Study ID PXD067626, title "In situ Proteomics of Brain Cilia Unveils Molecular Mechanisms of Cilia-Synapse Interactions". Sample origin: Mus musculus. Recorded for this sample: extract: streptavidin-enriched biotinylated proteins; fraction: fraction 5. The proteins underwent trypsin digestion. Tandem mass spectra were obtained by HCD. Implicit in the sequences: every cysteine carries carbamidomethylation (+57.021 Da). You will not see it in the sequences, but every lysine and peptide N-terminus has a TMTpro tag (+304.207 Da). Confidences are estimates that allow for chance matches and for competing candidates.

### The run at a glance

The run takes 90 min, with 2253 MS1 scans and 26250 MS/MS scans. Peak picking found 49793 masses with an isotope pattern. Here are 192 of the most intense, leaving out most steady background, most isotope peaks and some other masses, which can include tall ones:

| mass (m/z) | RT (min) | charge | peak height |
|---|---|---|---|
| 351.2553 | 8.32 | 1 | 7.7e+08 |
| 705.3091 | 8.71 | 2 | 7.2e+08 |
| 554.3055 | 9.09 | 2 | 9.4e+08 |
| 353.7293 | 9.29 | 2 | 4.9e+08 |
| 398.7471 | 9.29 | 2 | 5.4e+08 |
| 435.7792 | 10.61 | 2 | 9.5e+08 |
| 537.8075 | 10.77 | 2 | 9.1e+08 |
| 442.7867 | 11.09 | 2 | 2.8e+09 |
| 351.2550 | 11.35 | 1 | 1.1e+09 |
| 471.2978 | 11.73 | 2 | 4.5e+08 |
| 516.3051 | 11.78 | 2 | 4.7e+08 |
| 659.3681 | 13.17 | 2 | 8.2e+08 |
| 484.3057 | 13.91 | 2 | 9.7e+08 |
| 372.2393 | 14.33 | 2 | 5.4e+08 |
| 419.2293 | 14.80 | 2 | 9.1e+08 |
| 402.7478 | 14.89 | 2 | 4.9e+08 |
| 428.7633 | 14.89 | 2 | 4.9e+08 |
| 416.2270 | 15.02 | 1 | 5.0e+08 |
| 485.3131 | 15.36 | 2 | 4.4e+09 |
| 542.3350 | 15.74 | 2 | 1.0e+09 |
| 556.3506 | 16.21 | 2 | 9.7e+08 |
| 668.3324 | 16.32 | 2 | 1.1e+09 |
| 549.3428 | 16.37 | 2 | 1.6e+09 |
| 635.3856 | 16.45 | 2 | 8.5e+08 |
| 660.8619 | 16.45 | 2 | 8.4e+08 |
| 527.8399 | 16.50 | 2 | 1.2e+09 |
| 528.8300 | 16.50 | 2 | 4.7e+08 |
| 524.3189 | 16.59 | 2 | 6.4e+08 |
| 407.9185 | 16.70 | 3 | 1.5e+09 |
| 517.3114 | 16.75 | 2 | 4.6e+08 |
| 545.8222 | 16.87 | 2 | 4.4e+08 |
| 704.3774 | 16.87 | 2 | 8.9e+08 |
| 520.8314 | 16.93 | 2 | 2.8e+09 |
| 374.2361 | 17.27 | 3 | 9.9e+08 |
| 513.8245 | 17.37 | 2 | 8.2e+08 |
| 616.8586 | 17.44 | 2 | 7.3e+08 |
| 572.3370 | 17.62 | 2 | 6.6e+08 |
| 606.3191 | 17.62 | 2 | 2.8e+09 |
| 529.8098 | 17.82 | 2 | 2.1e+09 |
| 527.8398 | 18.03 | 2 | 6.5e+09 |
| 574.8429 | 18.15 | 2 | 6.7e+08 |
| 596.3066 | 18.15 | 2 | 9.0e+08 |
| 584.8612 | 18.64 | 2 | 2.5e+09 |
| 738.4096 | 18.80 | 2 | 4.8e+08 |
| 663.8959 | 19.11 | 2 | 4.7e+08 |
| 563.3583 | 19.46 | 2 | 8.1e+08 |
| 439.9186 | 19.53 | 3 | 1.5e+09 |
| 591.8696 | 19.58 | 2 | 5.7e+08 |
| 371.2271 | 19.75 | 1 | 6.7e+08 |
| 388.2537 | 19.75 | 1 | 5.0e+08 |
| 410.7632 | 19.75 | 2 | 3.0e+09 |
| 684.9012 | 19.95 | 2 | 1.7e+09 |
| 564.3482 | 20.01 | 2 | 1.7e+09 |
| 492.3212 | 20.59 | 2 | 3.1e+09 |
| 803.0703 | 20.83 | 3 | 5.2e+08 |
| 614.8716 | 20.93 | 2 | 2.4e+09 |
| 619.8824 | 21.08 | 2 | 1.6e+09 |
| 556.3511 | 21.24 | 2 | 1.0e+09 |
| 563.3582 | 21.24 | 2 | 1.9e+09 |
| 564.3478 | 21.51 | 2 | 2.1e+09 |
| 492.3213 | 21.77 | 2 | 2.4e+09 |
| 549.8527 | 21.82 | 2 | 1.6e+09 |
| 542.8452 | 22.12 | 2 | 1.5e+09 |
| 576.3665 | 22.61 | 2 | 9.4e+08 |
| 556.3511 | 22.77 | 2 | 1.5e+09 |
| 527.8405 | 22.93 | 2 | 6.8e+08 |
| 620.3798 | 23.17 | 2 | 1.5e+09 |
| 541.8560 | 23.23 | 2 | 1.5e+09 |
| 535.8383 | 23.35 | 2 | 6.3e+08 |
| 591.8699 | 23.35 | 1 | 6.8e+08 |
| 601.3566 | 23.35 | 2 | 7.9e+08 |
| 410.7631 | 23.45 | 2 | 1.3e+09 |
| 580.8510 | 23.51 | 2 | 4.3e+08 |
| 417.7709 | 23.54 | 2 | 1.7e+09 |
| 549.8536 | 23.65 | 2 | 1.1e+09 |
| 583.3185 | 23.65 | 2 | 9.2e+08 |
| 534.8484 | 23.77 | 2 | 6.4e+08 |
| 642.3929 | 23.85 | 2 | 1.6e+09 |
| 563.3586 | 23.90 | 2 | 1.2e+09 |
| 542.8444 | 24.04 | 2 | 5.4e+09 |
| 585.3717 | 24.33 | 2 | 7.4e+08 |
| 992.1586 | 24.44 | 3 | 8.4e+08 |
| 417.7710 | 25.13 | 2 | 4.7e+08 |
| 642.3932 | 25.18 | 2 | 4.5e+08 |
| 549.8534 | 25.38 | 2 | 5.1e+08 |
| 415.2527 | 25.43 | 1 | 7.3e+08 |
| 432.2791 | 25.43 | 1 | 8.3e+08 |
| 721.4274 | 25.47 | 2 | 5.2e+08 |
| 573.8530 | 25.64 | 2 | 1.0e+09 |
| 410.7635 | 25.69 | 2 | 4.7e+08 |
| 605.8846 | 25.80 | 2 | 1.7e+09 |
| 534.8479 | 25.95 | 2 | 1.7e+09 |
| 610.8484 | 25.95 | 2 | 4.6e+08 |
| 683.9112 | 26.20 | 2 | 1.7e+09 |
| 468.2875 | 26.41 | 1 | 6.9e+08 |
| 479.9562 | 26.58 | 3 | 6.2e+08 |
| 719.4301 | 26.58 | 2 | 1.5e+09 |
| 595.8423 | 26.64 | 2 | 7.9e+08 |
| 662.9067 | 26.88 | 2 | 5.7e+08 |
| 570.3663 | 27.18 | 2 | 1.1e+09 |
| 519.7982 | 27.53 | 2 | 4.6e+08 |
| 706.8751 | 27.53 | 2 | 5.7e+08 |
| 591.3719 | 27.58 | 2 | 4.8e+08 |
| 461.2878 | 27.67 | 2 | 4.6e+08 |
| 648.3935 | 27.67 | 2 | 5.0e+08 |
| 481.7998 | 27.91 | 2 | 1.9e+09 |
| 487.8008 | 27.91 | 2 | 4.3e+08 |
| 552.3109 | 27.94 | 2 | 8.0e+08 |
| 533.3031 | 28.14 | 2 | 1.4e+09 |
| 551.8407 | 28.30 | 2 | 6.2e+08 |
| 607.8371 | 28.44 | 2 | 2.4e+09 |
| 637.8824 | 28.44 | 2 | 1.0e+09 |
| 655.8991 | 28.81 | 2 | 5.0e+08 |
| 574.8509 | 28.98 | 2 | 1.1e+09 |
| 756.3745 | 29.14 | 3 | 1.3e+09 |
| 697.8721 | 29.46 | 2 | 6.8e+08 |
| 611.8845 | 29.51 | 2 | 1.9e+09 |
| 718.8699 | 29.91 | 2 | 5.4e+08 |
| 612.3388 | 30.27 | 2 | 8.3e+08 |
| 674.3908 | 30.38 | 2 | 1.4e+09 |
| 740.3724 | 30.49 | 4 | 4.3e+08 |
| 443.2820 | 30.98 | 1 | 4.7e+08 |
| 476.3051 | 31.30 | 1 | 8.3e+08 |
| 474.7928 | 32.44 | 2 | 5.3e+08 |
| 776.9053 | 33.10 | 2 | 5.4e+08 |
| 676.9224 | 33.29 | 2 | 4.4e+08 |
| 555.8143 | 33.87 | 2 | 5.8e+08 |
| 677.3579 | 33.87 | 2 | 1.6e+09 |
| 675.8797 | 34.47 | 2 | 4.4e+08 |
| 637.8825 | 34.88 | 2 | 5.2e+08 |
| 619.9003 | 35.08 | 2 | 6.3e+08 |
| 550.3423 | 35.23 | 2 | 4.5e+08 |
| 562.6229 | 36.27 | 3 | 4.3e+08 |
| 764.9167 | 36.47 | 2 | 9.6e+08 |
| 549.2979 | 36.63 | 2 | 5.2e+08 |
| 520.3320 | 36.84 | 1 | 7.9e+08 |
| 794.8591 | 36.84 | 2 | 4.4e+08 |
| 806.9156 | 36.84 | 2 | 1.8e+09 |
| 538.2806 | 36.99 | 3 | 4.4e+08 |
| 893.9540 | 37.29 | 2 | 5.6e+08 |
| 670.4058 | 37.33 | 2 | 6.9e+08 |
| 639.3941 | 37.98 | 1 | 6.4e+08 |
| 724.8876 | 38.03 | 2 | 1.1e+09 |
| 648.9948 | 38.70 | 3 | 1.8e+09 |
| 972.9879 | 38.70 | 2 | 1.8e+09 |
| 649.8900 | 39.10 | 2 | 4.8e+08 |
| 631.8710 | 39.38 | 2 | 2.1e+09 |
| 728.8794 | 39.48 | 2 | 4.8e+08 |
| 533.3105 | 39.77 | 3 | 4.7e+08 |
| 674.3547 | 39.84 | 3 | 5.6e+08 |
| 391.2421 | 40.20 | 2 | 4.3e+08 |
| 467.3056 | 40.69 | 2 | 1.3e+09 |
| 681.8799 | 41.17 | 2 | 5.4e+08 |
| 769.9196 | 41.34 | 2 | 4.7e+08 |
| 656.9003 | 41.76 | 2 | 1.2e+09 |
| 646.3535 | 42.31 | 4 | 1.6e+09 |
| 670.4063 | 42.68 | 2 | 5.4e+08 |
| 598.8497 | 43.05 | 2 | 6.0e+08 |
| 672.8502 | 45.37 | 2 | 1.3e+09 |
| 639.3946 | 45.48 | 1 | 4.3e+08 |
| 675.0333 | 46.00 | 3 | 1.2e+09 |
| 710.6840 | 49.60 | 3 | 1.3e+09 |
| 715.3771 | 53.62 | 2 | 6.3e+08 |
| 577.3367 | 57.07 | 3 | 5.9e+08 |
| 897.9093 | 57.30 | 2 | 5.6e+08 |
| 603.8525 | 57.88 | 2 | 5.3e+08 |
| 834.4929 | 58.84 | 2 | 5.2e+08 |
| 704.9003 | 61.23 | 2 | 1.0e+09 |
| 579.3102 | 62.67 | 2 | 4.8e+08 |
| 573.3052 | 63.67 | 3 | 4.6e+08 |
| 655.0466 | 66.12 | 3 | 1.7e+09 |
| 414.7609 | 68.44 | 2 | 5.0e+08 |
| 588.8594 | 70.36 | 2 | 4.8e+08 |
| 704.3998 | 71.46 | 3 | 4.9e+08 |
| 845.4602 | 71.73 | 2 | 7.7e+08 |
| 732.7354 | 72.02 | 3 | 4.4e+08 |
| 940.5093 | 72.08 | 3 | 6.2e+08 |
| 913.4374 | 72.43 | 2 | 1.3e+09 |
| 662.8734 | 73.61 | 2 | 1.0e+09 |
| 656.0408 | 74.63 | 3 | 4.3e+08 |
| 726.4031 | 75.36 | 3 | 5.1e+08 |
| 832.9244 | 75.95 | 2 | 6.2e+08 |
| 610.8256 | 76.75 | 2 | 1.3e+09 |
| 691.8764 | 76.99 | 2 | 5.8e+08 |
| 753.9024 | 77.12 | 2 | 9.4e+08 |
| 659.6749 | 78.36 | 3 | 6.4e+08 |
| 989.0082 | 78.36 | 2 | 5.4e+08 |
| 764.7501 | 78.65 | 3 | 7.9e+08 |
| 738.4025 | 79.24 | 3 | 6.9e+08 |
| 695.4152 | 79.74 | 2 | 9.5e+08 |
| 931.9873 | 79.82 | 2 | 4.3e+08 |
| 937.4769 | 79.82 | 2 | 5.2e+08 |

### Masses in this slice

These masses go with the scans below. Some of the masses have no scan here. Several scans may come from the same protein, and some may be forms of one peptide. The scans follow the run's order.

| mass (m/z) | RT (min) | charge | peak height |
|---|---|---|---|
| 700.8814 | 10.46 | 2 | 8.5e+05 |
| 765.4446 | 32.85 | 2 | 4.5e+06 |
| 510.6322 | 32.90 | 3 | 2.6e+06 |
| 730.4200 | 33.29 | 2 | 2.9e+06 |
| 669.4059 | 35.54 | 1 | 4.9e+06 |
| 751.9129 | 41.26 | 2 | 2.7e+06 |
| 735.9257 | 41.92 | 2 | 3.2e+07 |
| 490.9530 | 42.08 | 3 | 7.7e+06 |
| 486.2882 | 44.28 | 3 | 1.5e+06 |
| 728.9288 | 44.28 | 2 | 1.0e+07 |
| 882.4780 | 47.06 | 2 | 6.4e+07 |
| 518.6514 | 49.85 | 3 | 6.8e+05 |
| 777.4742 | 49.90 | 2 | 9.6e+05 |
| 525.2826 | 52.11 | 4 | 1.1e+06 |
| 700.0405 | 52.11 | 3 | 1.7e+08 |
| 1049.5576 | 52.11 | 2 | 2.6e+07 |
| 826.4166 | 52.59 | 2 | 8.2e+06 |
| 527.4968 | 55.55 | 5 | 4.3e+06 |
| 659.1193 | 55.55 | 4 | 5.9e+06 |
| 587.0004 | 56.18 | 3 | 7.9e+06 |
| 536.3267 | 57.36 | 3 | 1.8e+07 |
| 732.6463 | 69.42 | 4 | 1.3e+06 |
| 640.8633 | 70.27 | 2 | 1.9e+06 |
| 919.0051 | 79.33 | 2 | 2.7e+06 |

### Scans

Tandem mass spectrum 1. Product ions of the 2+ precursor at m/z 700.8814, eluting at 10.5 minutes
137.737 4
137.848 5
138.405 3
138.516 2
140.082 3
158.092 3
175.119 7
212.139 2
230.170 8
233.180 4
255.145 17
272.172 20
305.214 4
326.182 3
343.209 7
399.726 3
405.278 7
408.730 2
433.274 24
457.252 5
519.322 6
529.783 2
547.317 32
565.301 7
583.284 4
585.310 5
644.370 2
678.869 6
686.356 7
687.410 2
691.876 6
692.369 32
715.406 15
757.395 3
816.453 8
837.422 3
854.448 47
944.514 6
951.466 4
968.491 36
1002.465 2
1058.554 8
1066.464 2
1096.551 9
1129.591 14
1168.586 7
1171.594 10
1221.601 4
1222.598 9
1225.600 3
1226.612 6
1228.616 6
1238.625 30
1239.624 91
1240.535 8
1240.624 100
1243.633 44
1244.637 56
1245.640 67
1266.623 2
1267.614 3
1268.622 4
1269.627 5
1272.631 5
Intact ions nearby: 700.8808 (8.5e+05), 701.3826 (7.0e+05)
What each peak is: y1-NH3+ = 158.092 | y1+ = 175.119 | y2-NH3+ = 255.145 | y2+ = 272.172 | cleaved tag = 305.214 | y3-NH3+ = 326.182 | y3+ = 343.209 | a1+ = 405.278 | b1+ = 433.274 | y4+ = 457.252 | a2+ = 519.322 | b2+ = 547.317 | internal PATQNA = 583.284 | y5+ = 585.310 | b3+ = 644.370 | y6+ = 686.356 | a4+ = 687.410 | parent-H2O++ = 691.876 | parent-NH3++ = 692.369 | b4+ = 715.406 | y7+ = 757.395 | b5+ = 816.453 | y8-NH3+ = 837.422 | y8+ = 854.448 | b6+ = 944.514 | y9-NH3+ = 951.466 | y9+ = 968.491 | b7+ = 1058.554 | b8+ = 1129.591
Interpretation: QNPATQNAPR
Certainty: high
From: Unconventional myosin-XVIIIa (Myo18a, Q9JMH9)

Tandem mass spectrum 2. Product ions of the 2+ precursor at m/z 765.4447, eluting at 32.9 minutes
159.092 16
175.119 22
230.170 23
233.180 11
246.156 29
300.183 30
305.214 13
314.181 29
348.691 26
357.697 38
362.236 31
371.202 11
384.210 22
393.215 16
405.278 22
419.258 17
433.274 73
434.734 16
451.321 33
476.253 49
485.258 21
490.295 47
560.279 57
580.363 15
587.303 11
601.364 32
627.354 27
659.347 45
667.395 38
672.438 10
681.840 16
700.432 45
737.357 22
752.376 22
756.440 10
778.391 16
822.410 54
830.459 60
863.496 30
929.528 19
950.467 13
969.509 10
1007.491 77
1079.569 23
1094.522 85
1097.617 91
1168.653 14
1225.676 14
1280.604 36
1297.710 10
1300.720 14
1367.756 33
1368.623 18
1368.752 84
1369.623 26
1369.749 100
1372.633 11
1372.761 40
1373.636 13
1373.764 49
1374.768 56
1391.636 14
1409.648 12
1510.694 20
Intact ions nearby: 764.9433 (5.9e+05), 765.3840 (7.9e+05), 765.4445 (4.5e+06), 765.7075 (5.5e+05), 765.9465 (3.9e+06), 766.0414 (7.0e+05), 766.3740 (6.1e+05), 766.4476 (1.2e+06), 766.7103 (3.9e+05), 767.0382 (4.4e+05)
What each peak is: cleaved tag = 305.214 | b1+ = 362.236 | a2+ = 405.278 | b2+ = 433.274 | y1+ = 451.321 | y2+ = 580.363 | b4+ = 601.364 | y3+ = 667.395 | a5+ = 672.438 | b5+ = 700.432 | parent-H2O++ = 756.440 | y4+ = 830.459 | b6+ = 863.496 | y5+ = 929.528 | b8+ = 1079.569 | y7+ = 1097.617 | y8+ = 1168.653
Interpretation: GAPAVYSEK
Certainty: high
From: Unconventional myosin-XVIIIa (Myo18a, Q9JMH9)

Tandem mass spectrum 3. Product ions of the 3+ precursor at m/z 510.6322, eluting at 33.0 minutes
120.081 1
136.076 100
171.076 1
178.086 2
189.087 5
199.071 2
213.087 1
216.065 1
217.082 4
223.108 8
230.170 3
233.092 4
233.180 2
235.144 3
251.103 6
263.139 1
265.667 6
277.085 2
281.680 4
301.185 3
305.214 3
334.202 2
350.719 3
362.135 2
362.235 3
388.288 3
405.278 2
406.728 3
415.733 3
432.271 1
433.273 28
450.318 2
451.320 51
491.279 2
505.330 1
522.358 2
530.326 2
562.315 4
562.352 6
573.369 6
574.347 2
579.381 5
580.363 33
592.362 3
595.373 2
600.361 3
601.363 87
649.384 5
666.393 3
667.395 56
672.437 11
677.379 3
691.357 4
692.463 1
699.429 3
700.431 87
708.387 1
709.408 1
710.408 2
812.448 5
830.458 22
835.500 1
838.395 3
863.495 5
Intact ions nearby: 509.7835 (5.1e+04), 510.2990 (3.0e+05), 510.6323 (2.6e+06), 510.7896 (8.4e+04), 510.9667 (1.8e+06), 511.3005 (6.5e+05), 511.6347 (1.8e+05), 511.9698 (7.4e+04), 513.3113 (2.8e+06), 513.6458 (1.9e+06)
Same neutral mass as scan 2, in a different charge state and at about the same time. The peaks in common include that scan's b2+, b4+, b5+, b6+, y1+, y2+, y3+ and y4+.
What each peak is: imm(Y) = 136.076 | internal SE-CO = 189.087 | internal SE-H2O = 199.071 | internal SE = 217.082 | internal YS-CO = 223.108 | internal YS-H2O = 233.092 | internal VY-CO = 235.144 | internal YS = 251.103 | internal VY = 263.139 | y2-H2O++ = 281.680 | cleaved tag = 305.214 | y3++ = 334.202 | b1+ = 362.235 | a2+ = 405.278 | y4-H2O++ = 406.728 | y4++ = 415.733 | b2+ = 433.273 | y1+ = 451.320 | b3+ = 530.326 | y2-H2O+ = 562.352 | a4+ = 573.369 | y2+ = 580.363 | b4+ = 601.363 | y3-H2O+ = 649.384 | y3+ = 667.395 | a5+ = 672.437 | b5+ = 700.431 | y4-H2O+ = 812.448 | y4+ = 830.458 | a6+ = 835.500 | b6+ = 863.495
Interpretation: GAPAVYSEK
Certainty: high
From: Unconventional myosin-XVIIIa (Myo18a, Q9JMH9)

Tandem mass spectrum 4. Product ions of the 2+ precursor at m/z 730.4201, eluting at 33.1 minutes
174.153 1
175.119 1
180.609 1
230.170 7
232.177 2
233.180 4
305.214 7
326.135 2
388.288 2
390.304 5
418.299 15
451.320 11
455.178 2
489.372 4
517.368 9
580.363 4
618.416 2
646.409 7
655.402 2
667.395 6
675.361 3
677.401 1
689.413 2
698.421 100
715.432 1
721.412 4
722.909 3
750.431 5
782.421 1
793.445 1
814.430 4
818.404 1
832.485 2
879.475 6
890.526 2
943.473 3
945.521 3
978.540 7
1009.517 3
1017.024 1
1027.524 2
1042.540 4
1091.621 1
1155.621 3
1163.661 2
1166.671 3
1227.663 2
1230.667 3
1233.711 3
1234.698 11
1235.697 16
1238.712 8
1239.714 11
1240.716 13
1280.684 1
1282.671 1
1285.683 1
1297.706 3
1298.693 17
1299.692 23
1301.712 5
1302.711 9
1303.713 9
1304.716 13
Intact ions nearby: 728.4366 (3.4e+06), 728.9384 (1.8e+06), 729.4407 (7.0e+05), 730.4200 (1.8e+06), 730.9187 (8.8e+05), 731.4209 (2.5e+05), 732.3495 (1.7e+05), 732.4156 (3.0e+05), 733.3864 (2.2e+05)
What each peak is: cleaved tag = 305.214 | a1+ = 390.304 | b1+ = 418.299 | y1+ = 451.320 | a2+ = 489.372 | b2+ = 517.368 | y2+ = 580.363 | a3+ = 618.416 | b3+ = 646.409 | y3+ = 667.395 | parent-CH4SO++ = 698.421 | parent-H2O++ = 721.412 | y4-CH4SO+ = 750.431 | b4+ = 793.445 | y4+ = 814.430 | y5-CH4SO+ = 879.475 | y5+ = 943.473 | b6-CH4SO+ = 945.521 | y6-CH4SO+ = 978.540 | b6+ = 1009.517 | y6+ = 1042.540
Interpretation: LVEM[+15.9949]SEK
Certainty: high
From: Sodium/calcium exchanger 1 (Slc8a1, P70414) (or a close relative)

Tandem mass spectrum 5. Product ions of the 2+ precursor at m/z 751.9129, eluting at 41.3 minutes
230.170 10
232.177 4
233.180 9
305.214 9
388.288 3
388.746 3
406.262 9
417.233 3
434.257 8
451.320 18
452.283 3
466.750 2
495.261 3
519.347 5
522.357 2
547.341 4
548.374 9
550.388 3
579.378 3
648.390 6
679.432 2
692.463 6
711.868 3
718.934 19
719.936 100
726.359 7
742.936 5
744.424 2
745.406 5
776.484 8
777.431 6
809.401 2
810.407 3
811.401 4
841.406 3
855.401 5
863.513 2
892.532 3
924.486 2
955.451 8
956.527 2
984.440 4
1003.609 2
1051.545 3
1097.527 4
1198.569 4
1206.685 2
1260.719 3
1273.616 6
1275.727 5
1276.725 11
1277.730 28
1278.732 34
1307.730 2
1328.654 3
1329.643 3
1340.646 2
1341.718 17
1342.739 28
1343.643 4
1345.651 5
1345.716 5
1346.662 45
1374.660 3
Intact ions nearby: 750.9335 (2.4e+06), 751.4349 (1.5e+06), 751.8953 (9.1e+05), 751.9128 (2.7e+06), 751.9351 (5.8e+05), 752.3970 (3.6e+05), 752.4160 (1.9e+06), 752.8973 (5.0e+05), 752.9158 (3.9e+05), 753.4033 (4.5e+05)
What each peak is: cleaved tag = 305.214 | y1+ = 451.320 | b1+ = 452.283 | y2+ = 548.374 | b4+ = 841.406 | b5+ = 955.451 | y6+ = 1051.545
Interpretation: FMEENPK
Certainty: fairly high
From: Solute carrier family 35 member G2 (Slc35g2, D3YVE8)

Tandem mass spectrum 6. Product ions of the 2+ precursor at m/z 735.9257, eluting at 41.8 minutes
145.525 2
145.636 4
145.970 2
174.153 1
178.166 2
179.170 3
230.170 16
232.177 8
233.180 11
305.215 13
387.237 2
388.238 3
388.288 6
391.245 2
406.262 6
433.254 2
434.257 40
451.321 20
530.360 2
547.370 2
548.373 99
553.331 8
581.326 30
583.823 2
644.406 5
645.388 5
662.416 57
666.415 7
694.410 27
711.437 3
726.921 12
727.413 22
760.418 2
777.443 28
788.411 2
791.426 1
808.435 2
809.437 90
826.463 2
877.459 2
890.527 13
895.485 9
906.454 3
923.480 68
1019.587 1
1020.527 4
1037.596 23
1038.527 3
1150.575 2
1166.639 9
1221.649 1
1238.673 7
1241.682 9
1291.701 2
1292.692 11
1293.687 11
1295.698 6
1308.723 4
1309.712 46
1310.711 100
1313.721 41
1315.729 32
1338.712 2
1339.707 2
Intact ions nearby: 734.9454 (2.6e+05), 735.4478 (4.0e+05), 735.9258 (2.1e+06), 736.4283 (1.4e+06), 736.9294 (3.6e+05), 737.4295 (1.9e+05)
What each peak is: cleaved tag = 305.215 | a1+ = 406.262 | b1+ = 434.257 | y1+ = 451.321 | y2-H2O+ = 530.360 | y2+ = 548.373 | a2+ = 553.331 | b2+ = 581.326 | y3-H2O+ = 644.406 | y3-NH3+ = 645.388 | y3+ = 662.416 | a3+ = 666.415 | b3+ = 694.410 | parent-H2O++ = 726.921 | parent-NH3++ = 727.413 | y4-NH3+ = 760.418 | y4+ = 777.443 | b4-H2O+ = 791.426 | b4+ = 809.437 | y5+ = 890.527 | a5+ = 895.485 | b5-NH3+ = 906.454 | b5+ = 923.480 | y6-H2O+ = 1019.587 | b6+ = 1020.527 | y6+ = 1037.596
Interpretation: EFIDNPK
Certainty: high
From: Mitochondrial chaperone BCS1 (Bcs1l, Q9CZP5)

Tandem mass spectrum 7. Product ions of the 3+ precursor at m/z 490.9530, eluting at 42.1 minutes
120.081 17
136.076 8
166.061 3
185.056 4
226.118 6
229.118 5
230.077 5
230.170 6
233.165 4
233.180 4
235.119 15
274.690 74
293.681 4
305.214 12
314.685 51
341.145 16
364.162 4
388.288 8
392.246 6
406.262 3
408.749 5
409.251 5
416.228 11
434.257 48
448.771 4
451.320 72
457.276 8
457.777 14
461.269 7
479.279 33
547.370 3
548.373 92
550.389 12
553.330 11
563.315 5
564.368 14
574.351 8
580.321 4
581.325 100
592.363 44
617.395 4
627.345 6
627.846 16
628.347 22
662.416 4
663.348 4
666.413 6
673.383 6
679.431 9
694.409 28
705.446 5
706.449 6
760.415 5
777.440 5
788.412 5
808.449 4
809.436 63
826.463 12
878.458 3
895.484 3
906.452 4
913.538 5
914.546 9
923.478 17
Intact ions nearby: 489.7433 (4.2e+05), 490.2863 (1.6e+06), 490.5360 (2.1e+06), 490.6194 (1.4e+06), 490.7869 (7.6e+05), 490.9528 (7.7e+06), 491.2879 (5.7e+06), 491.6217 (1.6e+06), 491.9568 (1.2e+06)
Same neutral mass as scan 6, in a different charge state and at about the same time. The peaks in common include that scan's b2+, b3+, b4+, b5+, y1+, y2+, y3+ and y4+.
What each peak is: imm(F) = 120.081 | internal ID = 229.118 | internal DN = 230.077 | y2++ = 274.690 | cleaved tag = 305.214 | a1+ = 406.262 | b1+ = 434.257 | y1+ = 451.320 | y2+ = 548.373 | a2+ = 553.330 | b2-H2O+ = 563.315 | b2+ = 581.325 | y3+ = 662.416 | a3+ = 666.413 | b3+ = 694.409 | y4-NH3+ = 760.415 | y4+ = 777.440 | b4+ = 809.436 | a5+ = 895.484 | b5-NH3+ = 906.452 | b5+ = 923.478
Interpretation: EFIDNPK
Certainty: high
From: Mitochondrial chaperone BCS1 (Bcs1l, Q9CZP5)
Probable co-eluting peptide: SSIIPQDPHEVK/4 at m/z 490.29, with b2+ = 479.279 | y2+ = 550.389 | b3+ = 592.363 | y3+ = 679.431 | b4+ = 705.446 | y5+ = 913.538

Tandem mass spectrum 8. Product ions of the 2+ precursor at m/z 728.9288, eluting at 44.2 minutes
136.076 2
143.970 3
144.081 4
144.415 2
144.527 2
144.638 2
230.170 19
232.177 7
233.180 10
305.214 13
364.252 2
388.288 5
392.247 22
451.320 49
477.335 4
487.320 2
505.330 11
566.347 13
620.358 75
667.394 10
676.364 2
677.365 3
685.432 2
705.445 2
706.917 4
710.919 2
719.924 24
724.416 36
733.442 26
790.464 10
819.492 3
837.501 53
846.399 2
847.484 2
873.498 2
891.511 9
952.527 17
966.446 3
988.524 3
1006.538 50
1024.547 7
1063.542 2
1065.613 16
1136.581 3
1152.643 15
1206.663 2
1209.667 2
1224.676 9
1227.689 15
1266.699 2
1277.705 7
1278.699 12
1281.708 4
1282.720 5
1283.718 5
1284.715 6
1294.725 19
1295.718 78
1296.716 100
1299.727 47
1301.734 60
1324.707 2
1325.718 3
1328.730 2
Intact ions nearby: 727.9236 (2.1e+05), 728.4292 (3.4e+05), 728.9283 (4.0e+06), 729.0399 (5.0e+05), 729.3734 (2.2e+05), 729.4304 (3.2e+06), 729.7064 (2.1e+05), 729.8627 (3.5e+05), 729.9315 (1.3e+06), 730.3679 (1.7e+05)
What each peak is: cleaved tag = 305.214 | a1+ = 364.252 | b1+ = 392.247 | y1+ = 451.320 | a2+ = 477.335 | b2-H2O+ = 487.320 | b2+ = 505.330 | y2+ = 566.347 | b3+ = 620.358 | y3+ = 667.394 | a4+ = 705.445 | parent-H2O++ = 719.924 | y4+ = 724.416 | b4+ = 733.442 | b5+ = 790.464 | y5-H2O+ = 819.492 | y5+ = 837.501 | b6-H2O+ = 873.498 | b6+ = 891.511 | y6+ = 952.527 | b7-H2O+ = 988.524 | b7+ = 1006.538 | y7+ = 1065.613
Interpretation: SLDLGTDK
Certainty: high
From: ATP-dependent RNA helicase DDX1 (Ddx1, Q91VR5)

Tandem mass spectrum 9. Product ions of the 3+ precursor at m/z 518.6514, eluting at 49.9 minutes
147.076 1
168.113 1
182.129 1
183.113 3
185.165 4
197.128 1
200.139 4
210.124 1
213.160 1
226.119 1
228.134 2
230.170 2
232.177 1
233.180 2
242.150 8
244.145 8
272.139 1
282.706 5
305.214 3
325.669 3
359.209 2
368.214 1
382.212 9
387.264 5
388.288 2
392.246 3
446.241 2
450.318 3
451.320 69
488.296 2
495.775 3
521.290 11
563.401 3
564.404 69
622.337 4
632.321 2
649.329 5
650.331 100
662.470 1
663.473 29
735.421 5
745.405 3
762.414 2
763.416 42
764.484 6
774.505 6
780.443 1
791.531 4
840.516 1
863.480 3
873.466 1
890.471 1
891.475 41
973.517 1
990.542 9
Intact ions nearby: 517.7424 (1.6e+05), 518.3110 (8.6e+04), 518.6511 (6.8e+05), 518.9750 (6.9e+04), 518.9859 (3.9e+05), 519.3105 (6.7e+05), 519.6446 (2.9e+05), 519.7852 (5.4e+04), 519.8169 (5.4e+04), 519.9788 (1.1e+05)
What each peak is: internal VI-CO = 185.165 | internal QV-CO = 200.139 | internal VI = 213.160 | internal QV = 228.134 | internal IQ = 242.150 | y2++ = 282.706 | cleaved tag = 305.214 | b1+ = 392.246 | y1+ = 451.320 | b2+ = 521.290 | y2+ = 564.404 | a3+ = 622.337 | b3-H2O+ = 632.321 | b3+ = 650.331 | y3+ = 663.473 | a4+ = 735.421 | b4-H2O+ = 745.405 | b4+ = 763.416 | y4-NH3+ = 774.505 | y4+ = 791.531 | a5+ = 863.480 | b5-H2O+ = 873.466 | b5+ = 891.475 | b6-NH3+ = 973.517 | b6+ = 990.542
Interpretation: SEEIQVIK
Certainty: high
From: von Willebrand factor A domain-containing protein 8 (Vwa8, Q8CC88)

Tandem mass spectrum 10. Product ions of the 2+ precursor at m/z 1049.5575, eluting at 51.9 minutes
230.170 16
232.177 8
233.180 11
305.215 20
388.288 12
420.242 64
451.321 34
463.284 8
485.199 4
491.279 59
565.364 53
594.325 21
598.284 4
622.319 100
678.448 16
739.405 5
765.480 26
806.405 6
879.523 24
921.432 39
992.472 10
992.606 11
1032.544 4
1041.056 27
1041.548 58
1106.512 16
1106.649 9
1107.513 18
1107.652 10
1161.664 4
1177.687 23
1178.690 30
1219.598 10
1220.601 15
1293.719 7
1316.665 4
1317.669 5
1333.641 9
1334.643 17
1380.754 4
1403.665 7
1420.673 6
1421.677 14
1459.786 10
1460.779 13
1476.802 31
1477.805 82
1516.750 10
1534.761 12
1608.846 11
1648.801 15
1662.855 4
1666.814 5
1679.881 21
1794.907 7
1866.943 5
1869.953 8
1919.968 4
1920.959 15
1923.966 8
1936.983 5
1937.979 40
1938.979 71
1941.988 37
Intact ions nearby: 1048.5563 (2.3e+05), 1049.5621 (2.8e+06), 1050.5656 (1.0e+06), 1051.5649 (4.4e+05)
What each peak is: cleaved tag = 305.215 | b1+ = 420.242 | y1+ = 451.321 | a2+ = 463.284 | internal PSDAN = 485.199 | b2+ = 491.279 | y2+ = 565.364 | a3+ = 594.325 | internal PSDANL = 598.284 | b3+ = 622.319 | y3+ = 678.448 | y4+ = 765.480 | b5+ = 806.405 | y5+ = 879.523 | b6+ = 921.432 | b7+ = 992.472 | y6+ = 992.606 | parent-NH3++ = 1041.056 | b8+ = 1106.512 | y7+ = 1106.649 | b8+ M+1 = 1107.513 | y7+ M+1 = 1107.652 | y8+ = 1177.687 | y8+ M+1 = 1178.690 | b9+ = 1219.598 | b9+ M+1 = 1220.601 | b10+ = 1333.641 | b11+ = 1420.673 | y11-NH3+ = 1459.786 | y11-NH3+ M+1 = 1460.779 | y11+ = 1476.802
Interpretation: DAMPSDANLNSINK
Certainty: high
From: Protein phosphatase 3 catalytic subunit alpha (Ppp3ca, P63328)

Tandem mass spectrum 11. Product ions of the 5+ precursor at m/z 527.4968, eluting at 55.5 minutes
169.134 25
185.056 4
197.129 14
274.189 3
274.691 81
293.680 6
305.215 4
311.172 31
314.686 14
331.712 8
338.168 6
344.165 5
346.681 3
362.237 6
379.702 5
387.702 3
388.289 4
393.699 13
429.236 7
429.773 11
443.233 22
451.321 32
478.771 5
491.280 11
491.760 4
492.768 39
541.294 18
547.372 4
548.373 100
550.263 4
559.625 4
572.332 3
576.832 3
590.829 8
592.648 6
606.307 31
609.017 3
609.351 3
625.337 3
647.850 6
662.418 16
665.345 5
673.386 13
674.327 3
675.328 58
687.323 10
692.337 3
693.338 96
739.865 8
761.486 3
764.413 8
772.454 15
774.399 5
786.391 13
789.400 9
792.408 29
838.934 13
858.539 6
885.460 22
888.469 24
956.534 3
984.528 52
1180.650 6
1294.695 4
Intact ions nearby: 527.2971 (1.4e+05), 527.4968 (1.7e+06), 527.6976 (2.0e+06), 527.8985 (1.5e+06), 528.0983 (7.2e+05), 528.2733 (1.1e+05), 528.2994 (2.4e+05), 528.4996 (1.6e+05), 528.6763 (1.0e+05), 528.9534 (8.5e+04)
What each peak is: internal VP-CO = 169.134 | internal VP = 197.129 | y2++ = 274.691 | cleaved tag = 305.215 | internal PVN = 311.172 | y3++ = 331.712 | b1+ = 362.237 | y5++ = 429.773 | y1+ = 451.321 | b2+ = 491.280 | y2+ = 548.373 | internal PDTVH = 550.263 | b13+++ = 559.625 | b14+++ = 592.648 | b3+ = 606.307 | y3+ = 662.418 | a4+ = 665.345 | b4-H2O+ = 675.328 | internal PDTVHH = 687.323 | b4+ = 693.338 | b11++ = 739.865 | y4+ = 761.486 | a5+ = 764.413 | b5-H2O+ = 774.399 | b12++ = 789.400 | b5+ = 792.408 | b13++ = 838.934 | y5+ = 858.539 | b14++ = 888.469
Interpretation: GEDSVPDTVHHVVVPVNPK
Certainty: high
From: ATP-dependent RNA helicase DDX1 (Ddx1, Q91VR5)

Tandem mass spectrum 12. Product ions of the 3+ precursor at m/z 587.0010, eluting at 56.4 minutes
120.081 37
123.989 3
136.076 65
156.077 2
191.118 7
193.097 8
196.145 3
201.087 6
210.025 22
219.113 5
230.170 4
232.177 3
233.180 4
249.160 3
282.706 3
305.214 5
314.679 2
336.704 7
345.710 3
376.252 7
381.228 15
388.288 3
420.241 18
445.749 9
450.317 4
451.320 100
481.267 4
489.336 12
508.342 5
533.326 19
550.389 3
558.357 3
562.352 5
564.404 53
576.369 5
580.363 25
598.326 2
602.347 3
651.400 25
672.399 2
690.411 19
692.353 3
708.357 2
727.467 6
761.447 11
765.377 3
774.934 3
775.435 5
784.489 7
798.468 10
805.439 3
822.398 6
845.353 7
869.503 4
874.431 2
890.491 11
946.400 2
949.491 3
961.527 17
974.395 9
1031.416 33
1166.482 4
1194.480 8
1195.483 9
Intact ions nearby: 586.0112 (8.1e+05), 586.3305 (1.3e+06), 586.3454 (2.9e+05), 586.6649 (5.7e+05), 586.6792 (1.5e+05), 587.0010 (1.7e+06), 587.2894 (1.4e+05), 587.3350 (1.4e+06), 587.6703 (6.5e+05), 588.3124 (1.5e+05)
What each peak is: imm(F) = 120.081 | internal AF-CO = 191.118 | internal AE = 201.087 | internal AF = 219.113 | cleaved tag = 305.214 | b1+ = 376.252 | y1+ = 451.320 | b2+ = 489.336 | b3-H2O+ = 558.357 | y2-H2O+ = 562.352 | b3+ = 576.369 | y2+ = 580.363 | y3+ = 651.400 | b4-H2O+ = 672.399 | b4+ = 690.411 | b5+ = 761.447 | y4+ = 798.468 | y5+ = 869.503 | b6+ = 890.491 | b7+ = 961.527
Interpretation: AISNAEAFAEK
Certainty: high
From: Exocyst complex component 1 (Exoc1, Q8R3S6)

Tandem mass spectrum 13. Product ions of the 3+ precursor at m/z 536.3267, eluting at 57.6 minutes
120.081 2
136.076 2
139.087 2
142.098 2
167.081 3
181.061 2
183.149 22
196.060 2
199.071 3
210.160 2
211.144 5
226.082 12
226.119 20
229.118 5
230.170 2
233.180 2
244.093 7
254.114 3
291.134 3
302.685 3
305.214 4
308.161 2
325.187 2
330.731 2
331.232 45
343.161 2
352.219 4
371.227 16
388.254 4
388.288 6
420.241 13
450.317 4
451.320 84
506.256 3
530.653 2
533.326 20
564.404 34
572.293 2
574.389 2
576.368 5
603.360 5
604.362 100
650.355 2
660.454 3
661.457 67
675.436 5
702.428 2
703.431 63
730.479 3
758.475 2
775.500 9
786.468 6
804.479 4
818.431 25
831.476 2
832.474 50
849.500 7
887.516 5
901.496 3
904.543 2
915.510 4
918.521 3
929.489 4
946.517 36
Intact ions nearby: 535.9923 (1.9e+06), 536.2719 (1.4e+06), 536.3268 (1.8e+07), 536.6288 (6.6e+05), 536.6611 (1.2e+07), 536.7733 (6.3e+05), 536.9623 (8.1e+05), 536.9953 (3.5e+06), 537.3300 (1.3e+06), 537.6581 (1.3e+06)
What each peak is: internal PI-CO = 183.149 | internal PI = 211.144 | internal EN-H2O = 226.082 | internal VE = 229.118 | internal EN = 244.093 | cleaved tag = 305.214 | internal NPI = 325.187 | y3++ = 331.232 | internal VEN = 343.161 | y4++ = 388.254 | b1+ = 420.241 | y1+ = 451.320 | parent-NH3+++ = 530.653 | b2+ = 533.326 | y2+ = 564.404 | a3+ = 576.368 | b3+ = 604.362 | y3+ = 661.457 | a4+ = 675.436 | b4+ = 703.431 | y4-NH3+ = 758.475 | y4+ = 775.500 | a5+ = 804.479 | b5+ = 832.474 | y5-NH3+ = 887.516 | y5+ = 904.543 | a6+ = 918.521 | b6-NH3+ = 929.489 | b6+ = 946.517
Interpretation: DLAVENPIK
Certainty: high
From: Mitochondrial chaperone BCS1 (Bcs1l, Q9CZP5)

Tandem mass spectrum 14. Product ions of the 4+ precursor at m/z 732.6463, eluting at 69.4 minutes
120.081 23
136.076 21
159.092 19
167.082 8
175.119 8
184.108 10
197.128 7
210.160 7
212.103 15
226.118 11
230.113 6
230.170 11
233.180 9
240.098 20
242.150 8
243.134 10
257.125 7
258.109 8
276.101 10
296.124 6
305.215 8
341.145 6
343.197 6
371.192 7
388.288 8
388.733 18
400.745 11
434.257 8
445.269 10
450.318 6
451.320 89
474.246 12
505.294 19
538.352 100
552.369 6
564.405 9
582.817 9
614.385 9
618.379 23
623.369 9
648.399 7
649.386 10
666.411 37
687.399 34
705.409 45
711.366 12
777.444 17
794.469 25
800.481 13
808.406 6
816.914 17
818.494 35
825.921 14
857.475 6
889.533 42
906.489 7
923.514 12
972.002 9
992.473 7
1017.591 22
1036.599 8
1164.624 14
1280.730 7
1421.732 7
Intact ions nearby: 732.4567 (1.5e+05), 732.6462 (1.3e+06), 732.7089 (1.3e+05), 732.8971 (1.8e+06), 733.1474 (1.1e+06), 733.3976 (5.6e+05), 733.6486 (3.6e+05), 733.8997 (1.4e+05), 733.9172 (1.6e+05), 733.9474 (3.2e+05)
What each peak is: internal QT-H2O = 212.103 | internal QT = 230.113 | internal QE-H2O = 240.098 | internal LQ = 242.150 | internal LE = 243.134 | internal QQ = 257.125 | internal QE = 258.109 | internal QM[+15.9949] = 276.101 | cleaved tag = 305.215 | internal QTL = 343.197 | internal QLE = 371.192 | y4-H2O++ = 388.733 | b1+ = 434.257 | y1+ = 451.320 | b2+ = 505.294 | y2+ = 538.352 | b3+ = 618.379 | y3-H2O+ = 648.399 | y3-NH3+ = 649.386 | y3+ = 666.411 | b4-H2O+ = 687.399 | b4+ = 705.409 | y4-NH3+ = 777.444 | y4+ = 794.469 | b5-H2O+ = 800.481 | b5+ = 818.494 | b6+ = 889.533 | y5-NH3+ = 906.489 | y5+ = 923.514 | b7+ = 1017.591 | y6+ = 1036.599 | b8+ = 1164.624 | b10+ = 1421.732
Interpretation: EALSLAQM[+15.9949]QEQTLQLEQQSK
Certainty: high
From: ATPase family AAA domain-containing protein 3A (Atad3a, Q925I1)

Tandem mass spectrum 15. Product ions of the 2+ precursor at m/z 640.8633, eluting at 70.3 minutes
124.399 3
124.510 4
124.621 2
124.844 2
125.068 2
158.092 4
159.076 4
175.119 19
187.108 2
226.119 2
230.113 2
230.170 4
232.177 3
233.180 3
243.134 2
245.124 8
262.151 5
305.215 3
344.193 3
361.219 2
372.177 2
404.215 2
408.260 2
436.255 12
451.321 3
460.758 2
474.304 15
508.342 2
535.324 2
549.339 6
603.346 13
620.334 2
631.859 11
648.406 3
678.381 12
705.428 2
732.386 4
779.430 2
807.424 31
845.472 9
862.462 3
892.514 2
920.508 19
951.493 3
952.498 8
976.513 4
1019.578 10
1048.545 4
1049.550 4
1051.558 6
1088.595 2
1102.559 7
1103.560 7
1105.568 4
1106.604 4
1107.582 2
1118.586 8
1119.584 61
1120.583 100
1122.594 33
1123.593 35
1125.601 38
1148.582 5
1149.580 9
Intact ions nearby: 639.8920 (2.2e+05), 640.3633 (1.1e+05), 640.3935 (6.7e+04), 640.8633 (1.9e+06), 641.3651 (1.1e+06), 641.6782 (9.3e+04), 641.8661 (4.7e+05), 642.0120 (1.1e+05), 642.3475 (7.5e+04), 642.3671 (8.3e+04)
What each peak is: y1-NH3+ = 158.092 | y1+ = 175.119 | y2-NH3+ = 245.124 | y2+ = 262.151 | cleaved tag = 305.215 | y3-NH3+ = 344.193 | y3+ = 361.219 | internal LEE = 372.177 | a1+ = 408.260 | b1+ = 436.255 | y4+ = 474.304 | b2+ = 549.339 | y5+ = 603.346 | parent-H2O++ = 631.859 | b3+ = 678.381 | y6+ = 732.386 | a4+ = 779.430 | b4+ = 807.424 | y7+ = 845.472 | a5+ = 892.514 | b5+ = 920.508 | b6+ = 1019.578 | b7-H2O+ = 1088.595 | b7+ = 1106.604
Interpretation: MLEELVSR
Certainty: high
From: TBC1 domain family member 22A (Tbc1d22a, Q8R5A6)

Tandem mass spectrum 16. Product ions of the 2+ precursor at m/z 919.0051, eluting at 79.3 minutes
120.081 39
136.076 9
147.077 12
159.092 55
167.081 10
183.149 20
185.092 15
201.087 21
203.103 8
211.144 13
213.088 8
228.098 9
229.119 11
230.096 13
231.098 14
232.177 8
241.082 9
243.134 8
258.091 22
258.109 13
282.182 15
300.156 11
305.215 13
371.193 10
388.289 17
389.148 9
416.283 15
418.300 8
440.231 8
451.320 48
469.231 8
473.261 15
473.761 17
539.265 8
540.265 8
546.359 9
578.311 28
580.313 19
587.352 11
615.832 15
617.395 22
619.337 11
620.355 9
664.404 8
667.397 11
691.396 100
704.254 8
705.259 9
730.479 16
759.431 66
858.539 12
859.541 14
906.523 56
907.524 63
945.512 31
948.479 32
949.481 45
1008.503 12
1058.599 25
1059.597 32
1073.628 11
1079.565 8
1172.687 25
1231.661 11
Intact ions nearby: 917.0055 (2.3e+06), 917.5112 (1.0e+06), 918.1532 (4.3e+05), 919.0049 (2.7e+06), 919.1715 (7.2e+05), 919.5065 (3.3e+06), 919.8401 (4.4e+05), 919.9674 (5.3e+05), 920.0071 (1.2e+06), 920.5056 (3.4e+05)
What each peak is: imm(F) = 120.081 | y1+ = 147.077 | y2-H2O+ = 258.109 | cleaved tag = 305.215 | y3-H2O+ = 371.193 | b1+ = 418.300 | b2+ = 546.359 | b3+ = 617.395 | b4+ = 730.479 | b5+ = 858.539 | b7+ = 1073.628 | b8+ = 1172.687
Interpretation: LQALQSQVEFLEQ
Certainty: fairly high
From: Unconventional myosin-XVIIIa (Myo18a, Q9JMH9)

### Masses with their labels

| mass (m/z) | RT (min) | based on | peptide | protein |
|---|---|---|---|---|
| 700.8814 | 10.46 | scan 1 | QNPATQNAPR | Myo18a |
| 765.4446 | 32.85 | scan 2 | GAPAVYSEK | Myo18a |
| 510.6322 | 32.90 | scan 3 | GAPAVYSEK | Myo18a |
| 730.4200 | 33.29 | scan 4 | LVEM[+15.9949]SEK | Slc8a1 (or a close relative) |
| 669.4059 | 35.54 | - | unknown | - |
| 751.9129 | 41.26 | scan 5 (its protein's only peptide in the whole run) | FMEENPK | Slc35g2 (rests on one peptide) |
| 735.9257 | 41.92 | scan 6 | EFIDNPK | Bcs1l |
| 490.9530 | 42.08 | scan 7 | EFIDNPK | Bcs1l |
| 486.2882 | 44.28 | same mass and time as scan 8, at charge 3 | SLDLGTDK | Ddx1 |
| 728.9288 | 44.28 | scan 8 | SLDLGTDK | Ddx1 |
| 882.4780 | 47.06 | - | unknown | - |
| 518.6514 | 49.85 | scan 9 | SEEIQVIK | Vwa8 |
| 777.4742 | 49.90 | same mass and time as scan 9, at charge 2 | SEEIQVIK | Vwa8 |
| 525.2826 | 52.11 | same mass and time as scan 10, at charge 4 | DAMPSDANLNSINK | Ppp3ca |
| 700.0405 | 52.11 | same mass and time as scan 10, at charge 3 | DAMPSDANLNSINK | Ppp3ca |
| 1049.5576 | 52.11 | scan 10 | DAMPSDANLNSINK | Ppp3ca |
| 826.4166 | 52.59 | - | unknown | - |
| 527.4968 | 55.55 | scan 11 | GEDSVPDTVHHVVVPVNPK | Ddx1 |
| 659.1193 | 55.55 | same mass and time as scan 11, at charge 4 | GEDSVPDTVHHVVVPVNPK | Ddx1 |
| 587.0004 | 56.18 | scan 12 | AISNAEAFAEK | Exoc1 |
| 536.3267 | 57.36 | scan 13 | DLAVENPIK | Bcs1l |
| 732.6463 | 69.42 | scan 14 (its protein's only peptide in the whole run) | EALSLAQM[+15.9949]QEQTLQLEQQSK | Atad3a (rests on one peptide) |
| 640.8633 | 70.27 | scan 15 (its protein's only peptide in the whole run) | MLEELVSR | Tbc1d22a (rests on one peptide) |
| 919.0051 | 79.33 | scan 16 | LQALQSQVEFLEQ | Myo18a |

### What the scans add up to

- Scans 1, 2, 3 and 16: 3 peptides of Unconventional myosin-XVIIIa (Myo18a, Q9JMH9). These scans cover residues 449-457, 947-956 and 1793-1805 of its 2050 residues.
- Scans 6, 7 and 13: 2 peptides of Mitochondrial chaperone BCS1 (Bcs1l, Q9CZP5). These scans cover residues 207-213 and 292-300 of its 418 residues.
- Scans 8 and 11: 2 peptides of ATP-dependent RNA helicase DDX1 (Ddx1, Q91VR5). These scans cover residues 155-162 and 433-451 of its 740 residues.